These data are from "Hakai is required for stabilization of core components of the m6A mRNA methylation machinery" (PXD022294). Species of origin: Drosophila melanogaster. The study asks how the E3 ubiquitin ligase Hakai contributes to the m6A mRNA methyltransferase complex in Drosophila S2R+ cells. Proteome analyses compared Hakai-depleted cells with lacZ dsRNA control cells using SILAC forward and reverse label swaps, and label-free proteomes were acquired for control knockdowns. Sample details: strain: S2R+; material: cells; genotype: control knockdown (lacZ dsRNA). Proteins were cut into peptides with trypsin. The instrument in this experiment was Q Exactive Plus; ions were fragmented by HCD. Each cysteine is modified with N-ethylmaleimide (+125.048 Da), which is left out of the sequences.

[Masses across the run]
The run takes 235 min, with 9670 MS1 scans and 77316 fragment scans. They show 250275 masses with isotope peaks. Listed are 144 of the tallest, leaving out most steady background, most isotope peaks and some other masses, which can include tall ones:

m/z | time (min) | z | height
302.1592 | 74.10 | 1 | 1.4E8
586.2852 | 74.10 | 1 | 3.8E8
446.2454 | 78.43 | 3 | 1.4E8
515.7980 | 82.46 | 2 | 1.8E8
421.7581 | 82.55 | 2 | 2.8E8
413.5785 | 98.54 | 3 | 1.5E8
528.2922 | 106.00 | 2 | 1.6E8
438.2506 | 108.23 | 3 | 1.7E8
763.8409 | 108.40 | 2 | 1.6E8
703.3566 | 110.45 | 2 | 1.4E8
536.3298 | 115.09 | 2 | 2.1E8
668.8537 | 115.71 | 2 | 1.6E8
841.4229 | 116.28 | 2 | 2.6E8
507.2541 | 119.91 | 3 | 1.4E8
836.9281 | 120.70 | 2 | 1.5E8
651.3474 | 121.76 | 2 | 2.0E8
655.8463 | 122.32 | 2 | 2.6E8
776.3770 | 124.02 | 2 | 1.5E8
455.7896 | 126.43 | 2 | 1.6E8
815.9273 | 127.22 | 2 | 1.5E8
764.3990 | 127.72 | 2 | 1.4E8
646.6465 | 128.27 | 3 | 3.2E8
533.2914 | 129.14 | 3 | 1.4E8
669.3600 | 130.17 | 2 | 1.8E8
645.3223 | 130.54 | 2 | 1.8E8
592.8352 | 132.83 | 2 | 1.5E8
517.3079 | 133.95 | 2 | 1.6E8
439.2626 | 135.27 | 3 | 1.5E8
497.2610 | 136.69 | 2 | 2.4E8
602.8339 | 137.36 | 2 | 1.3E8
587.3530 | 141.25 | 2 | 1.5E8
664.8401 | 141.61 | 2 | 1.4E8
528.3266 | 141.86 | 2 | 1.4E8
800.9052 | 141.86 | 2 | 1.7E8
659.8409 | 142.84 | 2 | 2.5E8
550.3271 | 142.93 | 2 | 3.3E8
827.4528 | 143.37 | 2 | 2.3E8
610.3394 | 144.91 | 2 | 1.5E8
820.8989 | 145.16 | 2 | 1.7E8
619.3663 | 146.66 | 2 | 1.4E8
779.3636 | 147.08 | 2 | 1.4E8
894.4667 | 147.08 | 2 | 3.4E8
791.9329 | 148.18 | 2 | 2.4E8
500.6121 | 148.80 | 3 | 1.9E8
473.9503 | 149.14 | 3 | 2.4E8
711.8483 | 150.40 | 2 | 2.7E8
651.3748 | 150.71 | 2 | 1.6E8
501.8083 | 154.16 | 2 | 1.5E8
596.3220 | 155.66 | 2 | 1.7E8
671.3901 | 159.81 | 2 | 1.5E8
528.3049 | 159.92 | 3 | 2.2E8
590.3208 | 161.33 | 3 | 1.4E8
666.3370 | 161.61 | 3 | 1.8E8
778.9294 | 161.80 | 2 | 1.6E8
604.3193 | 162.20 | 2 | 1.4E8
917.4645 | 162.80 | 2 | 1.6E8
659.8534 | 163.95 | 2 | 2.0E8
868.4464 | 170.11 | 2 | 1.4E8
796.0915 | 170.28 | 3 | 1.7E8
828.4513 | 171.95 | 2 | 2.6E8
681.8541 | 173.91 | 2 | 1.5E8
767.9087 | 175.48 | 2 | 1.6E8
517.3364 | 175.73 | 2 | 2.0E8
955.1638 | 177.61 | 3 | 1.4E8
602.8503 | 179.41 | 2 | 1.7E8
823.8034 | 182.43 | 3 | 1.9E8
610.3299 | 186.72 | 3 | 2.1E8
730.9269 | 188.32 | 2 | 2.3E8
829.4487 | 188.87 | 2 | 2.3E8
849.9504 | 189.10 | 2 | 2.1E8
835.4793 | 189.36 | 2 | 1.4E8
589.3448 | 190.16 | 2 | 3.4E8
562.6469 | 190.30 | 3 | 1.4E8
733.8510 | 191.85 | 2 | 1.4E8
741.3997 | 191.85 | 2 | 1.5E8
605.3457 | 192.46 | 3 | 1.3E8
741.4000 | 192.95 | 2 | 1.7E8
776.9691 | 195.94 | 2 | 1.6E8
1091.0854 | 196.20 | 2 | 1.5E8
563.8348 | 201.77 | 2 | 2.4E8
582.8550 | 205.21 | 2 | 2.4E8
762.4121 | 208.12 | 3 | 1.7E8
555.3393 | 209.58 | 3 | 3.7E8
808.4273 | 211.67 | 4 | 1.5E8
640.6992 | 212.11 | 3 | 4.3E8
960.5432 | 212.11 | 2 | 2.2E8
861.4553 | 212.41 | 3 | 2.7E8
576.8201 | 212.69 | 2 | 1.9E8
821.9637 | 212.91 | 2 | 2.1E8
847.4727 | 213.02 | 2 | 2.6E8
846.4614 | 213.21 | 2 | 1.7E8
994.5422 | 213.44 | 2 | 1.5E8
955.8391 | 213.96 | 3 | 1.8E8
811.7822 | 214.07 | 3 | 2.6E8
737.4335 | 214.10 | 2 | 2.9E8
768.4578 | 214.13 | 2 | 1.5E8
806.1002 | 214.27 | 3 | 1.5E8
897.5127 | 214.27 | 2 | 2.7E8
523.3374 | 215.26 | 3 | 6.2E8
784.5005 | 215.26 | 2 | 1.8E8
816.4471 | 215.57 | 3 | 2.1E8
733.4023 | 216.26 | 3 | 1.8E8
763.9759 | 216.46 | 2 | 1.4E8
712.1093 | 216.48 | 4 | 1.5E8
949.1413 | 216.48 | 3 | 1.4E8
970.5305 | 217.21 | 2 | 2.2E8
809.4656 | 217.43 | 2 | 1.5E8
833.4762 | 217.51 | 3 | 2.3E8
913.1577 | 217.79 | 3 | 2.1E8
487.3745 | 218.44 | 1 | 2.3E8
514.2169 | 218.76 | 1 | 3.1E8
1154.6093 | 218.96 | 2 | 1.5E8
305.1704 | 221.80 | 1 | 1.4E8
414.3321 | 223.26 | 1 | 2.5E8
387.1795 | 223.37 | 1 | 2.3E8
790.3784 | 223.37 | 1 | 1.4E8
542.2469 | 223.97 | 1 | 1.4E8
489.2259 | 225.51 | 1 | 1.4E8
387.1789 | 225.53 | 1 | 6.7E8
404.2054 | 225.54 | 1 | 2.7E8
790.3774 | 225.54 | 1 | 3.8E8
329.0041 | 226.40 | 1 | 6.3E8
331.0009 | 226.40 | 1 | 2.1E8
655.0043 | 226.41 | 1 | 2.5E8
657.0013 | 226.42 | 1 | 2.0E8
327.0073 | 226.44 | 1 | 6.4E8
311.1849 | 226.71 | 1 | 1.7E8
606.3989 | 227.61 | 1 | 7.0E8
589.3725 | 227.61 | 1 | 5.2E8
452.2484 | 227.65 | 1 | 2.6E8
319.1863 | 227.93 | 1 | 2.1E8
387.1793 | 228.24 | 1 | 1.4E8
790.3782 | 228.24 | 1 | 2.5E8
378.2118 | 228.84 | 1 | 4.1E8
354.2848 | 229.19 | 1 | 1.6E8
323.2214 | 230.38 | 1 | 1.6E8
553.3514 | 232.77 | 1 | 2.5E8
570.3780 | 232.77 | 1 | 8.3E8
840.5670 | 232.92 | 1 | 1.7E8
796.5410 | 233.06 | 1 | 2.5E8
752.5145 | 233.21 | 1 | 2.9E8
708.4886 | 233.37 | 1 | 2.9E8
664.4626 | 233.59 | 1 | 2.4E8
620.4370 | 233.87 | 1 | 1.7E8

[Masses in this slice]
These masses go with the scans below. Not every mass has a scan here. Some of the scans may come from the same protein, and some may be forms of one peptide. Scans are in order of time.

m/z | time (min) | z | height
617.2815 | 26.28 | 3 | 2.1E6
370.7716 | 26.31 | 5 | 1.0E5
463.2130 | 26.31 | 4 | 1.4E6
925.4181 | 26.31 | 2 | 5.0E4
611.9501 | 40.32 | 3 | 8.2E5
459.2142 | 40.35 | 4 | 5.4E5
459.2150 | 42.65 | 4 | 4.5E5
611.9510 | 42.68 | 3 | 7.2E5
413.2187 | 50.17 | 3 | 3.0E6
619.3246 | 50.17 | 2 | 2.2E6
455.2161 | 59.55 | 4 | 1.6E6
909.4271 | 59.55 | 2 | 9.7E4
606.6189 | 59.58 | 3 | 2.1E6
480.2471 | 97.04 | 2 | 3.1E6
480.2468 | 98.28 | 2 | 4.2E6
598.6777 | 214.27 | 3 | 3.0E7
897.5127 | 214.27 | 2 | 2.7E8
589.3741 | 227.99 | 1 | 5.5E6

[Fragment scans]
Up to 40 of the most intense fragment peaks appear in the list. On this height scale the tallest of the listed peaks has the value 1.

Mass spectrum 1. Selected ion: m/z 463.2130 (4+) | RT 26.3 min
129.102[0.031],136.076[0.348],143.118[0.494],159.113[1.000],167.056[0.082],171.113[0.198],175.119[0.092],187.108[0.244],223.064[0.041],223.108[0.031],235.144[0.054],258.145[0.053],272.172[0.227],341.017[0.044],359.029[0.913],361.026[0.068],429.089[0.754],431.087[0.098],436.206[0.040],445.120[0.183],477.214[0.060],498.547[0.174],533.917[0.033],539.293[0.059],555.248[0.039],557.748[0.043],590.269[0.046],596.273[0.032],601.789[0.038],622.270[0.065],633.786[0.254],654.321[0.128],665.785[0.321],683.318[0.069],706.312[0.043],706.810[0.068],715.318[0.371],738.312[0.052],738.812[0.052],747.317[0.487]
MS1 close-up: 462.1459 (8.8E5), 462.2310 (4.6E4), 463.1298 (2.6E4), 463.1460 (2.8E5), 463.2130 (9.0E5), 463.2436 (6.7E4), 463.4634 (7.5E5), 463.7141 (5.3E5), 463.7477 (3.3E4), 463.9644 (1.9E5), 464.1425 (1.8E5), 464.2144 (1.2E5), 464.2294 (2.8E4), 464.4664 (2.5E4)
ID: SVAVYSEQDKM[Oxidation]HM[Oxidation]HR (confidence 99%)
Marked peaks: [(136.076, "immonium Y"), (143.118, "int VA-CO"), (159.113, "a2"), (171.113, "int VA"), (175.119, "y1"), (187.108, "b2"), (258.145, "b3"), (436.206, "y6++"), (498.547, "y11+++"), (555.248, "y13+++"), (557.748, "y8++"), (590.269, "y9-CH4SO++"), (596.273, "y4"), (622.270, "y9++"), (633.786, "y10-CH4SO++"), (665.785, "y10++"), (715.318, "y11-CH4SO++"), (738.312, "y11-H2O++"), (738.812, "y11-H2O++ isotope"), (747.317, "y11++")]

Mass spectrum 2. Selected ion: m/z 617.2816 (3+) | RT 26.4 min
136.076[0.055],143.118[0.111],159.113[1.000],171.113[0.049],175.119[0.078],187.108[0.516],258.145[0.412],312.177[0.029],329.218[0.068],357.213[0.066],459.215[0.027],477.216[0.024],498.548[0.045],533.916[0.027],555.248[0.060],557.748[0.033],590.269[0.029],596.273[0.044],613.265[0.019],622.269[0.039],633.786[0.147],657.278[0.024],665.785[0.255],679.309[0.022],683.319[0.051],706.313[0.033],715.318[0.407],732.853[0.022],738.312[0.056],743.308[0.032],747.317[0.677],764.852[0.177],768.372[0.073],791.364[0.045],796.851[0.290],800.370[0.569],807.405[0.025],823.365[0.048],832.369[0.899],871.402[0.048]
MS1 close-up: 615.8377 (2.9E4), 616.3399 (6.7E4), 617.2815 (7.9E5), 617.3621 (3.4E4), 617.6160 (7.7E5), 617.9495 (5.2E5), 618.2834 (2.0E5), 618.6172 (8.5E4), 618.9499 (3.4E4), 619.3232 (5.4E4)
Same neutral mass as scan 1, at another charge and at about the same time. Shared peaks include scan 1's b3, y1, y4, y8++, y9++, y10++, y11++ and y13+++.
ID: SVAVYSEQDKM[Oxidation]HM[Oxidation]HR (confidence 99%)
Marked peaks: [(136.076, "immonium Y"), (143.118, "int VA-CO"), (159.113, "a2"), (171.113, "int VA"), (175.119, "y1"), (187.108, "b2"), (258.145, "b3"), (312.177, "y2"), (329.218, "a4"), (357.213, "b4"), (459.215, "y3"), (555.248, "y13+++"), (557.748, "y8++"), (590.269, "y9-CH4SO++"), (596.273, "y4"), (613.265, "y9-H2O++"), (622.269, "y9++"), (633.786, "y10-CH4SO++"), (657.278, "y10-NH3++"), (665.785, "y10++"), (679.309, "y5-CH4SO"), (715.318, "y11-CH4SO++"), (738.312, "y11-H2O++"), (743.308, "y5"), (747.317, "y11++"), (764.852, "y12-CH4SO++"), (796.851, "y12++"), (800.370, "y13-CH4SO++"), (807.405, "y6-CH4SO"), (823.365, "y13-H2O++"), (832.369, "y13++"), (871.402, "y6")]

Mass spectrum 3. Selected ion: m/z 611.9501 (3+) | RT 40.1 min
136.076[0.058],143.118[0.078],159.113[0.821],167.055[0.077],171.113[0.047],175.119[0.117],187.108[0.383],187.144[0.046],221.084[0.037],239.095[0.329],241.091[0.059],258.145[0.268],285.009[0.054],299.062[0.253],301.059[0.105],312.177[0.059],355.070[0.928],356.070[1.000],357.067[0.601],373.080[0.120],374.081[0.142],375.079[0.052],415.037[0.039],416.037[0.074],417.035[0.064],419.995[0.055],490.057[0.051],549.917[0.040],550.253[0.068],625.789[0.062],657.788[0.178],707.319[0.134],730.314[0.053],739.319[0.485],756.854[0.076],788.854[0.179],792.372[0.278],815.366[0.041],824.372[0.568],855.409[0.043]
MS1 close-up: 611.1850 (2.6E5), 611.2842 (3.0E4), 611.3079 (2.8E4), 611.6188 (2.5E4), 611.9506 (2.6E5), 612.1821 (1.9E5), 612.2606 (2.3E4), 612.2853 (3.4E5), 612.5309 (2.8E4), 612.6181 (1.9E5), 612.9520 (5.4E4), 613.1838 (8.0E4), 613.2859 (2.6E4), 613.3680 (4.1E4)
Relative to scan 1, the neutral mass is about 15.99 Da lighter. Shared peaks include that scan's b2, b3 and y1. Shifted by that mass, divided by the ion's charge: that scan's y10++ to 657.788, y11++ to 739.319, y13+++ to 549.917.
ID: SVAVYSEQDKM[Oxidation]HMHR (confidence 60%); or SVAVYSEQDKMHM[Oxidation]HR (confidence 40%)
These differ only in where the modification sits.
Marked peaks (first sequence): [(136.076, "immonium Y"), (143.118, "int VA-CO"), (159.113, "a2"), (171.113, "int VA"), (175.119, "y1"), (187.108, "b2"), (258.145, "b3"), (312.177, "y2"), (549.917, "y13+++"), (550.253, "y13+++ isotope"), (625.789, "y10-CH4SO++"), (657.788, "y10++"), (707.319, "y11-CH4SO++"), (730.314, "y11-H2O++"), (739.319, "y11++"), (756.854, "y12-CH4SO++"), (788.854, "y12++"), (792.372, "y13-CH4SO++"), (815.366, "y13-H2O++"), (824.372, "y13++"), (855.409, "y6")]

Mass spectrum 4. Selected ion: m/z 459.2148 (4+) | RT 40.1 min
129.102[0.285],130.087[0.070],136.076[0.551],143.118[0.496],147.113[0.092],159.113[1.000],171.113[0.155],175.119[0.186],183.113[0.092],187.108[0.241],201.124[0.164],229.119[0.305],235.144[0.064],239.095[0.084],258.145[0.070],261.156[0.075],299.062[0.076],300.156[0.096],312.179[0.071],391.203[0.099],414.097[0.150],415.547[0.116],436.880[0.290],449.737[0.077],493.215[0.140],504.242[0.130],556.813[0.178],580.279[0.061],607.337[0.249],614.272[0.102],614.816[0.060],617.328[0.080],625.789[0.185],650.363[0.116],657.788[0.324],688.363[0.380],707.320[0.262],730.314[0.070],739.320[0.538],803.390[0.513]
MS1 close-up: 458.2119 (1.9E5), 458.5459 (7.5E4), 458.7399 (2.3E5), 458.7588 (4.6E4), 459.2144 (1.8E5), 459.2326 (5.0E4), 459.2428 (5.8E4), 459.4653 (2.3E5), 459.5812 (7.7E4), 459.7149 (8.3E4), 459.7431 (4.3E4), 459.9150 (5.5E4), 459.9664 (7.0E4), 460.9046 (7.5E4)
Relative to scan 1, the neutral mass is about 15.99 Da lighter. The peaks in common include scan 1's b2, b3 and y1. Shifted by that mass, divided by the ion's charge: that scan's y4 to 580.279, y9++ to 614.272, y10++ to 657.788, y11++ to 739.320, y11+++ to 493.215.
ID: SVAVYSEQDKM[Oxidation]HMHR (confidence 95%); or SVAVYSEQDKMHM[Oxidation]HR (confidence 5%)
These differ only in where the modification sits.
Marked peaks (first sequence): [(136.076, "immonium Y"), (143.118, "int VA-CO"), (159.113, "a2"), (171.113, "int VA"), (175.119, "y1"), (187.108, "b2"), (258.145, "b3"), (312.179, "y2"), (493.215, "y11+++"), (580.279, "y4"), (614.272, "y9++"), (625.789, "y10-CH4SO++"), (657.788, "y10++"), (707.320, "y11-CH4SO++"), (730.314, "y11-H2O++"), (739.320, "y11++")]

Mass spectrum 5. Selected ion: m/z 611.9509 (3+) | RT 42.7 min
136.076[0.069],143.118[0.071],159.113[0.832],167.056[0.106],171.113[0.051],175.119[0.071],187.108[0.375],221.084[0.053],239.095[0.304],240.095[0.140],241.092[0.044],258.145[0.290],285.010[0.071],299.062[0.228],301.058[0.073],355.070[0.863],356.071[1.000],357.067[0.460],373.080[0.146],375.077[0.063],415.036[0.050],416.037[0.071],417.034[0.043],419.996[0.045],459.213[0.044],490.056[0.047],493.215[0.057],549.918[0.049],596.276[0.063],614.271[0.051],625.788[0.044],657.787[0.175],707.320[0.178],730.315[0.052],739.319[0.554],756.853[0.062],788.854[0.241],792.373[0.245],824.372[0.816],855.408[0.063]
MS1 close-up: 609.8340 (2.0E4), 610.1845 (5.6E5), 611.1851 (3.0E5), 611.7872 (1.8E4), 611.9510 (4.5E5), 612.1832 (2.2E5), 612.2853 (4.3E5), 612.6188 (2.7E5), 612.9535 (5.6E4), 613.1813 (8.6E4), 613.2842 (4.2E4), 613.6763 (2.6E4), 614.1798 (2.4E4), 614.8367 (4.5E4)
Same neutral mass as scan 4, at another charge, but 3 min later. A modification may sit on another residue here, which would move the fragments between the two sites. The peaks in common include scan 4's b2, b3, y1, y9++, y10++ and y11++.
ID: SVAVYSEQDKMHM[Oxidation]HR (confidence 98%)
Marked peaks: [(136.076, "immonium Y"), (143.118, "int VA-CO"), (159.113, "a2"), (171.113, "int VA"), (175.119, "y1"), (187.108, "b2"), (258.145, "b3"), (459.213, "y3"), (549.918, "y13+++"), (596.276, "y4"), (614.271, "y9++"), (625.788, "y10-CH4SO++"), (657.787, "y10++"), (707.320, "y11-CH4SO++"), (730.315, "y11-H2O++"), (739.319, "y11++"), (756.853, "y12-CH4SO++"), (788.854, "y12++"), (792.373, "y13-CH4SO++"), (824.372, "y13++"), (855.408, "y6")]

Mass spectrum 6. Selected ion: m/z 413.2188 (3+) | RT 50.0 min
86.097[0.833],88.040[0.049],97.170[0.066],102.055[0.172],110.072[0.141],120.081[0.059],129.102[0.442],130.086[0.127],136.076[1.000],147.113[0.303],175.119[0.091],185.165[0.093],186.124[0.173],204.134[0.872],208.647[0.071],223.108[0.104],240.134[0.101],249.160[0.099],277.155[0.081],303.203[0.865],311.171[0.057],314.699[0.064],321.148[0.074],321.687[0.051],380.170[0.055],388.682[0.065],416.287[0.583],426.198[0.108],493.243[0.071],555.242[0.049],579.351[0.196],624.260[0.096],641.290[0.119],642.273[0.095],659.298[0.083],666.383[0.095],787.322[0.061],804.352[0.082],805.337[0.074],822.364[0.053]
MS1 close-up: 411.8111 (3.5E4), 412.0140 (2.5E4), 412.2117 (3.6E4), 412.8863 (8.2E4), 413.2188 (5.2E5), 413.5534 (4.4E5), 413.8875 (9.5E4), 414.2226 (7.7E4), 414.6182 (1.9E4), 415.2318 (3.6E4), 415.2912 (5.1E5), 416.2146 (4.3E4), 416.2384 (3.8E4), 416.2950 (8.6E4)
ID: QKADESYIVGK (confidence 99%)
Marked peaks: [(86.097, "immonium L/I"), (88.040, "immonium D"), (102.055, "immonium E"), (120.081, "b2-H2O++"), (129.102, "y1-H2O"), (130.086, "y1-NH3"), (136.076, "immonium Y"), (147.113, "y1"), (186.124, "y2-H2O"), (204.134, "y2"), (208.647, "y4++"), (240.134, "b2-NH3"), (249.160, "int YI-CO"), (277.155, "int YI"), (303.203, "y3"), (311.171, "b3-NH3"), (321.148, "b6-H2O++"), (416.287, "y4"), (426.198, "b4-NH3"), (555.242, "b5-NH3"), (579.351, "y5"), (641.290, "b6-H2O"), (642.273, "b6-NH3"), (659.298, "b6"), (666.383, "y6"), (804.352, "b7-H2O"), (805.337, "b7-NH3"), (822.364, "b7")]

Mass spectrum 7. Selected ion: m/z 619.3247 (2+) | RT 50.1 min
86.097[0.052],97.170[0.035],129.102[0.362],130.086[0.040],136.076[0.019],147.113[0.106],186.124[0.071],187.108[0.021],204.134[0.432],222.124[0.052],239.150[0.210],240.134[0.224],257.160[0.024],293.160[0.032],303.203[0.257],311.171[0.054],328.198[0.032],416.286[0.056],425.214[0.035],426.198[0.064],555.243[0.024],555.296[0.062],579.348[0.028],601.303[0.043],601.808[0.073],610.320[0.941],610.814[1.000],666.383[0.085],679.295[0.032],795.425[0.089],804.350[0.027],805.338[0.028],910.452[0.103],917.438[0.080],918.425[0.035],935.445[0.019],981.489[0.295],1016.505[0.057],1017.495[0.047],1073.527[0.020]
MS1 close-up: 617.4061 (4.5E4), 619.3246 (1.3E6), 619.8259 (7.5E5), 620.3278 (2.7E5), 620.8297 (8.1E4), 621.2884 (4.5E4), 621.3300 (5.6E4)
Same neutral mass as scan 6, in a different charge state and at about the same time. Shared peaks include that scan's y1, y2, y3, y4, y5 and y6.
ID: QKADESYIVGK (confidence 99%)
Marked peaks: [(86.097, "immonium L/I"), (129.102, "y1-H2O"), (130.086, "y1-NH3"), (136.076, "immonium Y"), (147.113, "y1"), (186.124, "y2-H2O"), (187.108, "y2-NH3"), (204.134, "y2"), (239.150, "b2-H2O"), (240.134, "b2-NH3"), (257.160, "b2"), (303.203, "y3"), (311.171, "b3-NH3"), (328.198, "b3"), (416.286, "y4"), (425.214, "b4-H2O"), (426.198, "b4-NH3"), (555.243, "b5-NH3"), (555.296, "y10++"), (579.348, "y5"), (610.320, "p-H2O++"), (610.814, "p-NH3++"), (666.383, "y6"), (795.425, "y7"), (804.350, "b7-H2O"), (805.338, "b7-NH3"), (910.452, "y8"), (917.438, "b8-H2O"), (918.425, "b8-NH3"), (935.445, "b8"), (981.489, "y9"), (1016.505, "b9-H2O"), (1017.495, "b9-NH3"), (1073.527, "b10-H2O")]

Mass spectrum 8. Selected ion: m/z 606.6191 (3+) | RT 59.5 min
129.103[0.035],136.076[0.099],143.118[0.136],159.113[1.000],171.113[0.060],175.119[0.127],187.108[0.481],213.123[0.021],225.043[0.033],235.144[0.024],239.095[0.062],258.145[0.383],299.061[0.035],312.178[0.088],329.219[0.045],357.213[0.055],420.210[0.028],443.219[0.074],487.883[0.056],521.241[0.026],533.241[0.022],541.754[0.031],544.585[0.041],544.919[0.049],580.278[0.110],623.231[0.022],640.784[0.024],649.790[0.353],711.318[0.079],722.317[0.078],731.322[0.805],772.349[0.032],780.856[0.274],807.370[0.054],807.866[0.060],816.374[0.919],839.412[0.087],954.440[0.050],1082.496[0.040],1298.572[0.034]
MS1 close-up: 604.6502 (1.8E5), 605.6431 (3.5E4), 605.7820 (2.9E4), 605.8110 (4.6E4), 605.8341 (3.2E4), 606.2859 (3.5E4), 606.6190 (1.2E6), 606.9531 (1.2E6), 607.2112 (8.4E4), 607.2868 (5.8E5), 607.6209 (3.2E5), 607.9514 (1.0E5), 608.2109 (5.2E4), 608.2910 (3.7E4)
Against scan 4, this peptide measures about 15.99 Da lighter. The peaks in common include that scan's b2, b3, y1, y2 and y4. Moved by the same mass, divided by the ion's charge: scan 4's y10++ to 649.790, y11++ to 731.322.
ID: SVAVYSEQDKMHMHR (confidence 99%)
Marked peaks: [(136.076, "immonium Y"), (143.118, "int VA-CO"), (159.113, "a2"), (171.113, "int VA"), (175.119, "y1"), (187.108, "b2"), (258.145, "b3"), (312.178, "y2"), (329.219, "a4"), (357.213, "b4"), (420.210, "y6++"), (443.219, "y3"), (533.241, "y8-NH3++"), (541.754, "y8++"), (544.585, "y13+++"), (544.919, "y13+++ isotope"), (580.278, "y4"), (640.784, "y10-H2O++"), (649.790, "y10++"), (711.318, "y5"), (722.317, "y11-H2O++"), (731.322, "y11++"), (772.349, "y12-NH3++"), (780.856, "y12++"), (807.370, "y13-H2O++"), (807.866, "y13-NH3++"), (816.374, "y13++"), (839.412, "y6"), (954.440, "y7"), (1082.496, "y8"), (1298.572, "y10")]

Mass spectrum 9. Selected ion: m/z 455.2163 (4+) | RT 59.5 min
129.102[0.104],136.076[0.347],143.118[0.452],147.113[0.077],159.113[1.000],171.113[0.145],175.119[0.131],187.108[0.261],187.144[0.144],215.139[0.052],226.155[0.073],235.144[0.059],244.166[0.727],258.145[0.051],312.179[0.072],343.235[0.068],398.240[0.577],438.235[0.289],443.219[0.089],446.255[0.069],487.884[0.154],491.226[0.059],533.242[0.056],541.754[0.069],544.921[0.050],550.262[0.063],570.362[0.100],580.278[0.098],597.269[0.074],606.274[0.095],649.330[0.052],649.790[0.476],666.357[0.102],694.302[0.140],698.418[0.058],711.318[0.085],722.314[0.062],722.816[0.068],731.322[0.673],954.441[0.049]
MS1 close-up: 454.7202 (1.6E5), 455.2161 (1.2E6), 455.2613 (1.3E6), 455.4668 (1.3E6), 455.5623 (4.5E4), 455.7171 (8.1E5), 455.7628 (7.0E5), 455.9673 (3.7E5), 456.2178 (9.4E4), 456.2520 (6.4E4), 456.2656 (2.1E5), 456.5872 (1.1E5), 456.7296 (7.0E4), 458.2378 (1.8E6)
Same neutral mass as scan 8, at another charge and at about the same time. The peaks in common include scan 8's y2, y3, y4, y5, y7, y8++, y10++ and y11++.
ID: SVAVYSEQDKMHMHR (confidence 99%)
Marked peaks: [(136.076, "immonium Y"), (143.118, "int VA-CO"), (159.113, "a2"), (171.113, "int VA"), (175.119, "y1"), (187.108, "b2"), (258.145, "b3"), (312.179, "y2"), (443.219, "y3"), (487.884, "y11+++"), (533.242, "y8-NH3++"), (541.754, "y8++"), (580.278, "y4"), (597.269, "y9-H2O++"), (606.274, "y9++"), (649.790, "y10++"), (711.318, "y5"), (722.314, "y11-H2O++"), (722.816, "y11-H2O++ isotope"), (731.322, "y11++"), (954.441, "y7")]
Further peaks fit a co-eluting peptide: NPQNLVPK/2 at m/z 455.26, with y1 147.113, y2 244.166, y3 343.235, y5 570.362, b6 666.357, y6 698.418

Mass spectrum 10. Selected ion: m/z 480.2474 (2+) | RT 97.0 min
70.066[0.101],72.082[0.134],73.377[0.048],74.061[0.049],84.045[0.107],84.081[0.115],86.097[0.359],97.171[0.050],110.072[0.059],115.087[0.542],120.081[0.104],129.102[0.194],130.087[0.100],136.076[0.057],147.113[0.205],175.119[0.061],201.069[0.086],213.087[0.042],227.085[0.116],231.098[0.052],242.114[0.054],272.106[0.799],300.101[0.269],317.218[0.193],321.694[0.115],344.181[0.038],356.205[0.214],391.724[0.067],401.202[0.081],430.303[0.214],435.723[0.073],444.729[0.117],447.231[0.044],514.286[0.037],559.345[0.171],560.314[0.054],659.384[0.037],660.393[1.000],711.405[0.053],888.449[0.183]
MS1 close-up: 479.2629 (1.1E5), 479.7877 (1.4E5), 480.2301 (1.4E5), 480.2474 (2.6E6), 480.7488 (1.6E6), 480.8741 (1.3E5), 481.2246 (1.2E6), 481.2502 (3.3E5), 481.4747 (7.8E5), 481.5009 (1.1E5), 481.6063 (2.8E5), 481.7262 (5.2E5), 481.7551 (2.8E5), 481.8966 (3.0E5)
ID: ACTELGIK (confidence 99%)
Marked peaks: [(74.061, "immonium T"), (84.045, "immonium E-H2O"), (84.081, "immonium K-NH3"), (86.097, "immonium L/I"), (129.102, "y1-H2O"), (130.087, "y1-NH3"), (147.113, "y1"), (213.087, "int TE-H2O"), (231.098, "int TE"), (272.106, "a2"), (300.101, "b2"), (317.218, "y3"), (321.694, "y6-H2O++"), (344.181, "int TEL"), (401.202, "int TELG"), (430.303, "y4"), (435.723, "y7-H2O++"), (444.729, "y7++"), (559.345, "y5"), (660.393, "y6"), (888.449, "y7")]

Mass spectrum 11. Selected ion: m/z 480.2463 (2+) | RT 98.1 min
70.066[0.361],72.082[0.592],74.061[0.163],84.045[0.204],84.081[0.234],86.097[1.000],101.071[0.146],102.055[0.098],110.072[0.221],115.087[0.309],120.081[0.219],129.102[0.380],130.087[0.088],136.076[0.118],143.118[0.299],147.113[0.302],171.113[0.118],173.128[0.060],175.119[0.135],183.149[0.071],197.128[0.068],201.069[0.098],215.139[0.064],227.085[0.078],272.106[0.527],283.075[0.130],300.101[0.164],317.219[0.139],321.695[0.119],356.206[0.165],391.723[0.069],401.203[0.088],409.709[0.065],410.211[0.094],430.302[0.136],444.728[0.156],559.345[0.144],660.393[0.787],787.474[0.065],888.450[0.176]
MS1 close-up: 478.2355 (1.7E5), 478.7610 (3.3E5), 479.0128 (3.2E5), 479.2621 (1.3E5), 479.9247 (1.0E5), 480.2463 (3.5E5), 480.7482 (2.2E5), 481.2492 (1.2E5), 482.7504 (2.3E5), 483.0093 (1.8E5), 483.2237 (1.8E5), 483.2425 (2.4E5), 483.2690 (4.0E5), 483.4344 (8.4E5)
The same precursor as scan 10. Recurring here: scan 10's b2, y1, y3, y4, y5, y6, y7 and y7++.
ID: ACTELGIK (confidence 99%)
Marked peaks: [(74.061, "immonium T"), (84.045, "immonium E-H2O"), (84.081, "immonium K-NH3"), (86.097, "immonium L/I"), (102.055, "immonium E"), (129.102, "y1-H2O"), (130.087, "y1-NH3"), (143.118, "int LG-CO"), (147.113, "y1"), (171.113, "int LG"), (272.106, "a2"), (300.101, "b2"), (317.219, "y3"), (321.695, "y6-H2O++"), (401.203, "int TELG"), (430.302, "y4"), (444.728, "y7++"), (559.345, "y5"), (660.393, "y6"), (888.450, "y7")]

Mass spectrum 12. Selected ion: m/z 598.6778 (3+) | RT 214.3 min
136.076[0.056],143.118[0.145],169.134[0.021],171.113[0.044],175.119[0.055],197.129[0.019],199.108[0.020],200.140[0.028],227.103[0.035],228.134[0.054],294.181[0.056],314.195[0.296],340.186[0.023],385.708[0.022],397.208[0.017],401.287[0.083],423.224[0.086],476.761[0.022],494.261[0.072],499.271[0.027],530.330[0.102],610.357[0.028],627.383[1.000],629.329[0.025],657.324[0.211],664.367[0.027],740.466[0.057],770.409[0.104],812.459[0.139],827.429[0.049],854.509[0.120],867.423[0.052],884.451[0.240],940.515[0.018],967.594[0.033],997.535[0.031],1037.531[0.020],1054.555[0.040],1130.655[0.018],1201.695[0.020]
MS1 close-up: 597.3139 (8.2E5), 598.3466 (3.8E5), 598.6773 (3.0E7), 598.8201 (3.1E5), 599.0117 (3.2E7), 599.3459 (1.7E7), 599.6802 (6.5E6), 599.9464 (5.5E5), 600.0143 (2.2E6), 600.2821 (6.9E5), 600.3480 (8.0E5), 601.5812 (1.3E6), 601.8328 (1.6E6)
ID: GLPPVEAYLNIPELIR (confidence 99%)
Marked peaks: [(136.076, "immonium Y"), (143.118, "a2"), (169.134, "int PV-CO"), (171.113, "b2"), (175.119, "y1"), (197.129, "int PV"), (199.108, "int PE-CO"), (200.140, "int LN-CO"), (227.103, "int PE"), (228.134, "int LN"), (294.181, "int PPV"), (314.195, "y5++"), (340.186, "int IPE"), (397.208, "int PVEA"), (401.287, "y3"), (423.224, "int PPVE"), (494.261, "int PPVEA"), (530.330, "y4"), (610.357, "y5-NH3"), (627.383, "y5"), (657.324, "int PPVEAY"), (664.367, "b7"), (740.466, "y6"), (812.459, "y14++"), (827.429, "b8"), (854.509, "y7"), (940.515, "b9"), (967.594, "y8"), (1037.531, "b10-NH3"), (1054.555, "b10"), (1130.655, "y9"), (1201.695, "y10")]

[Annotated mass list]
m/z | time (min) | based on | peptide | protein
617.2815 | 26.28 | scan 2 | SVAVYSEQDKM[Oxidation]HM[Oxidation]HR | Pcb
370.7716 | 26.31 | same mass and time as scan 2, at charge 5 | SVAVYSEQDKM[Oxidation]HM[Oxidation]HR | Pcb
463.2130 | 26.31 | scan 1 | SVAVYSEQDKM[Oxidation]HM[Oxidation]HR | Pcb
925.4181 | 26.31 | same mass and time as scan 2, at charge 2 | SVAVYSEQDKM[Oxidation]HM[Oxidation]HR | Pcb
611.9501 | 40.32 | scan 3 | SVAVYSEQDKM[Oxidation]HMHR (site uncertain) | Pcb
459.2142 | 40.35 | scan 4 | SVAVYSEQDKM[Oxidation]HMHR (site uncertain) | Pcb
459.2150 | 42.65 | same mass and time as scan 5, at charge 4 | SVAVYSEQDKMHM[Oxidation]HR | Pcb
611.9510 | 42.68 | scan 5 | SVAVYSEQDKMHM[Oxidation]HR | Pcb
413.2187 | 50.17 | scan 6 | QKADESYIVGK | Pcb
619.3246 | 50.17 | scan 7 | QKADESYIVGK | Pcb
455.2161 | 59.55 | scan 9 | SVAVYSEQDKMHMHR | Pcb
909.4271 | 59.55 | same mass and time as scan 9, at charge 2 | SVAVYSEQDKMHMHR | Pcb
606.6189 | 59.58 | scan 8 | SVAVYSEQDKMHMHR | Pcb
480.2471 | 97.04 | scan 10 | ACTELGIK | Pcb
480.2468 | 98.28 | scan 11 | ACTELGIK | Pcb
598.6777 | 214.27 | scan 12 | GLPPVEAYLNIPELIR | Pcb
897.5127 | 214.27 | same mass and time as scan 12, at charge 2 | GLPPVEAYLNIPELIR | Pcb
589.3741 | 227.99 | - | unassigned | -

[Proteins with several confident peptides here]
- Scans 1, 2, 3, 4, 5, 6, 7, 8, 9, 10, 11 and 12: 4 peptides of Pyruvate carboxylase (Pcb, Q0E9E2). These scans cover residues 57-106 of its 1197 residues.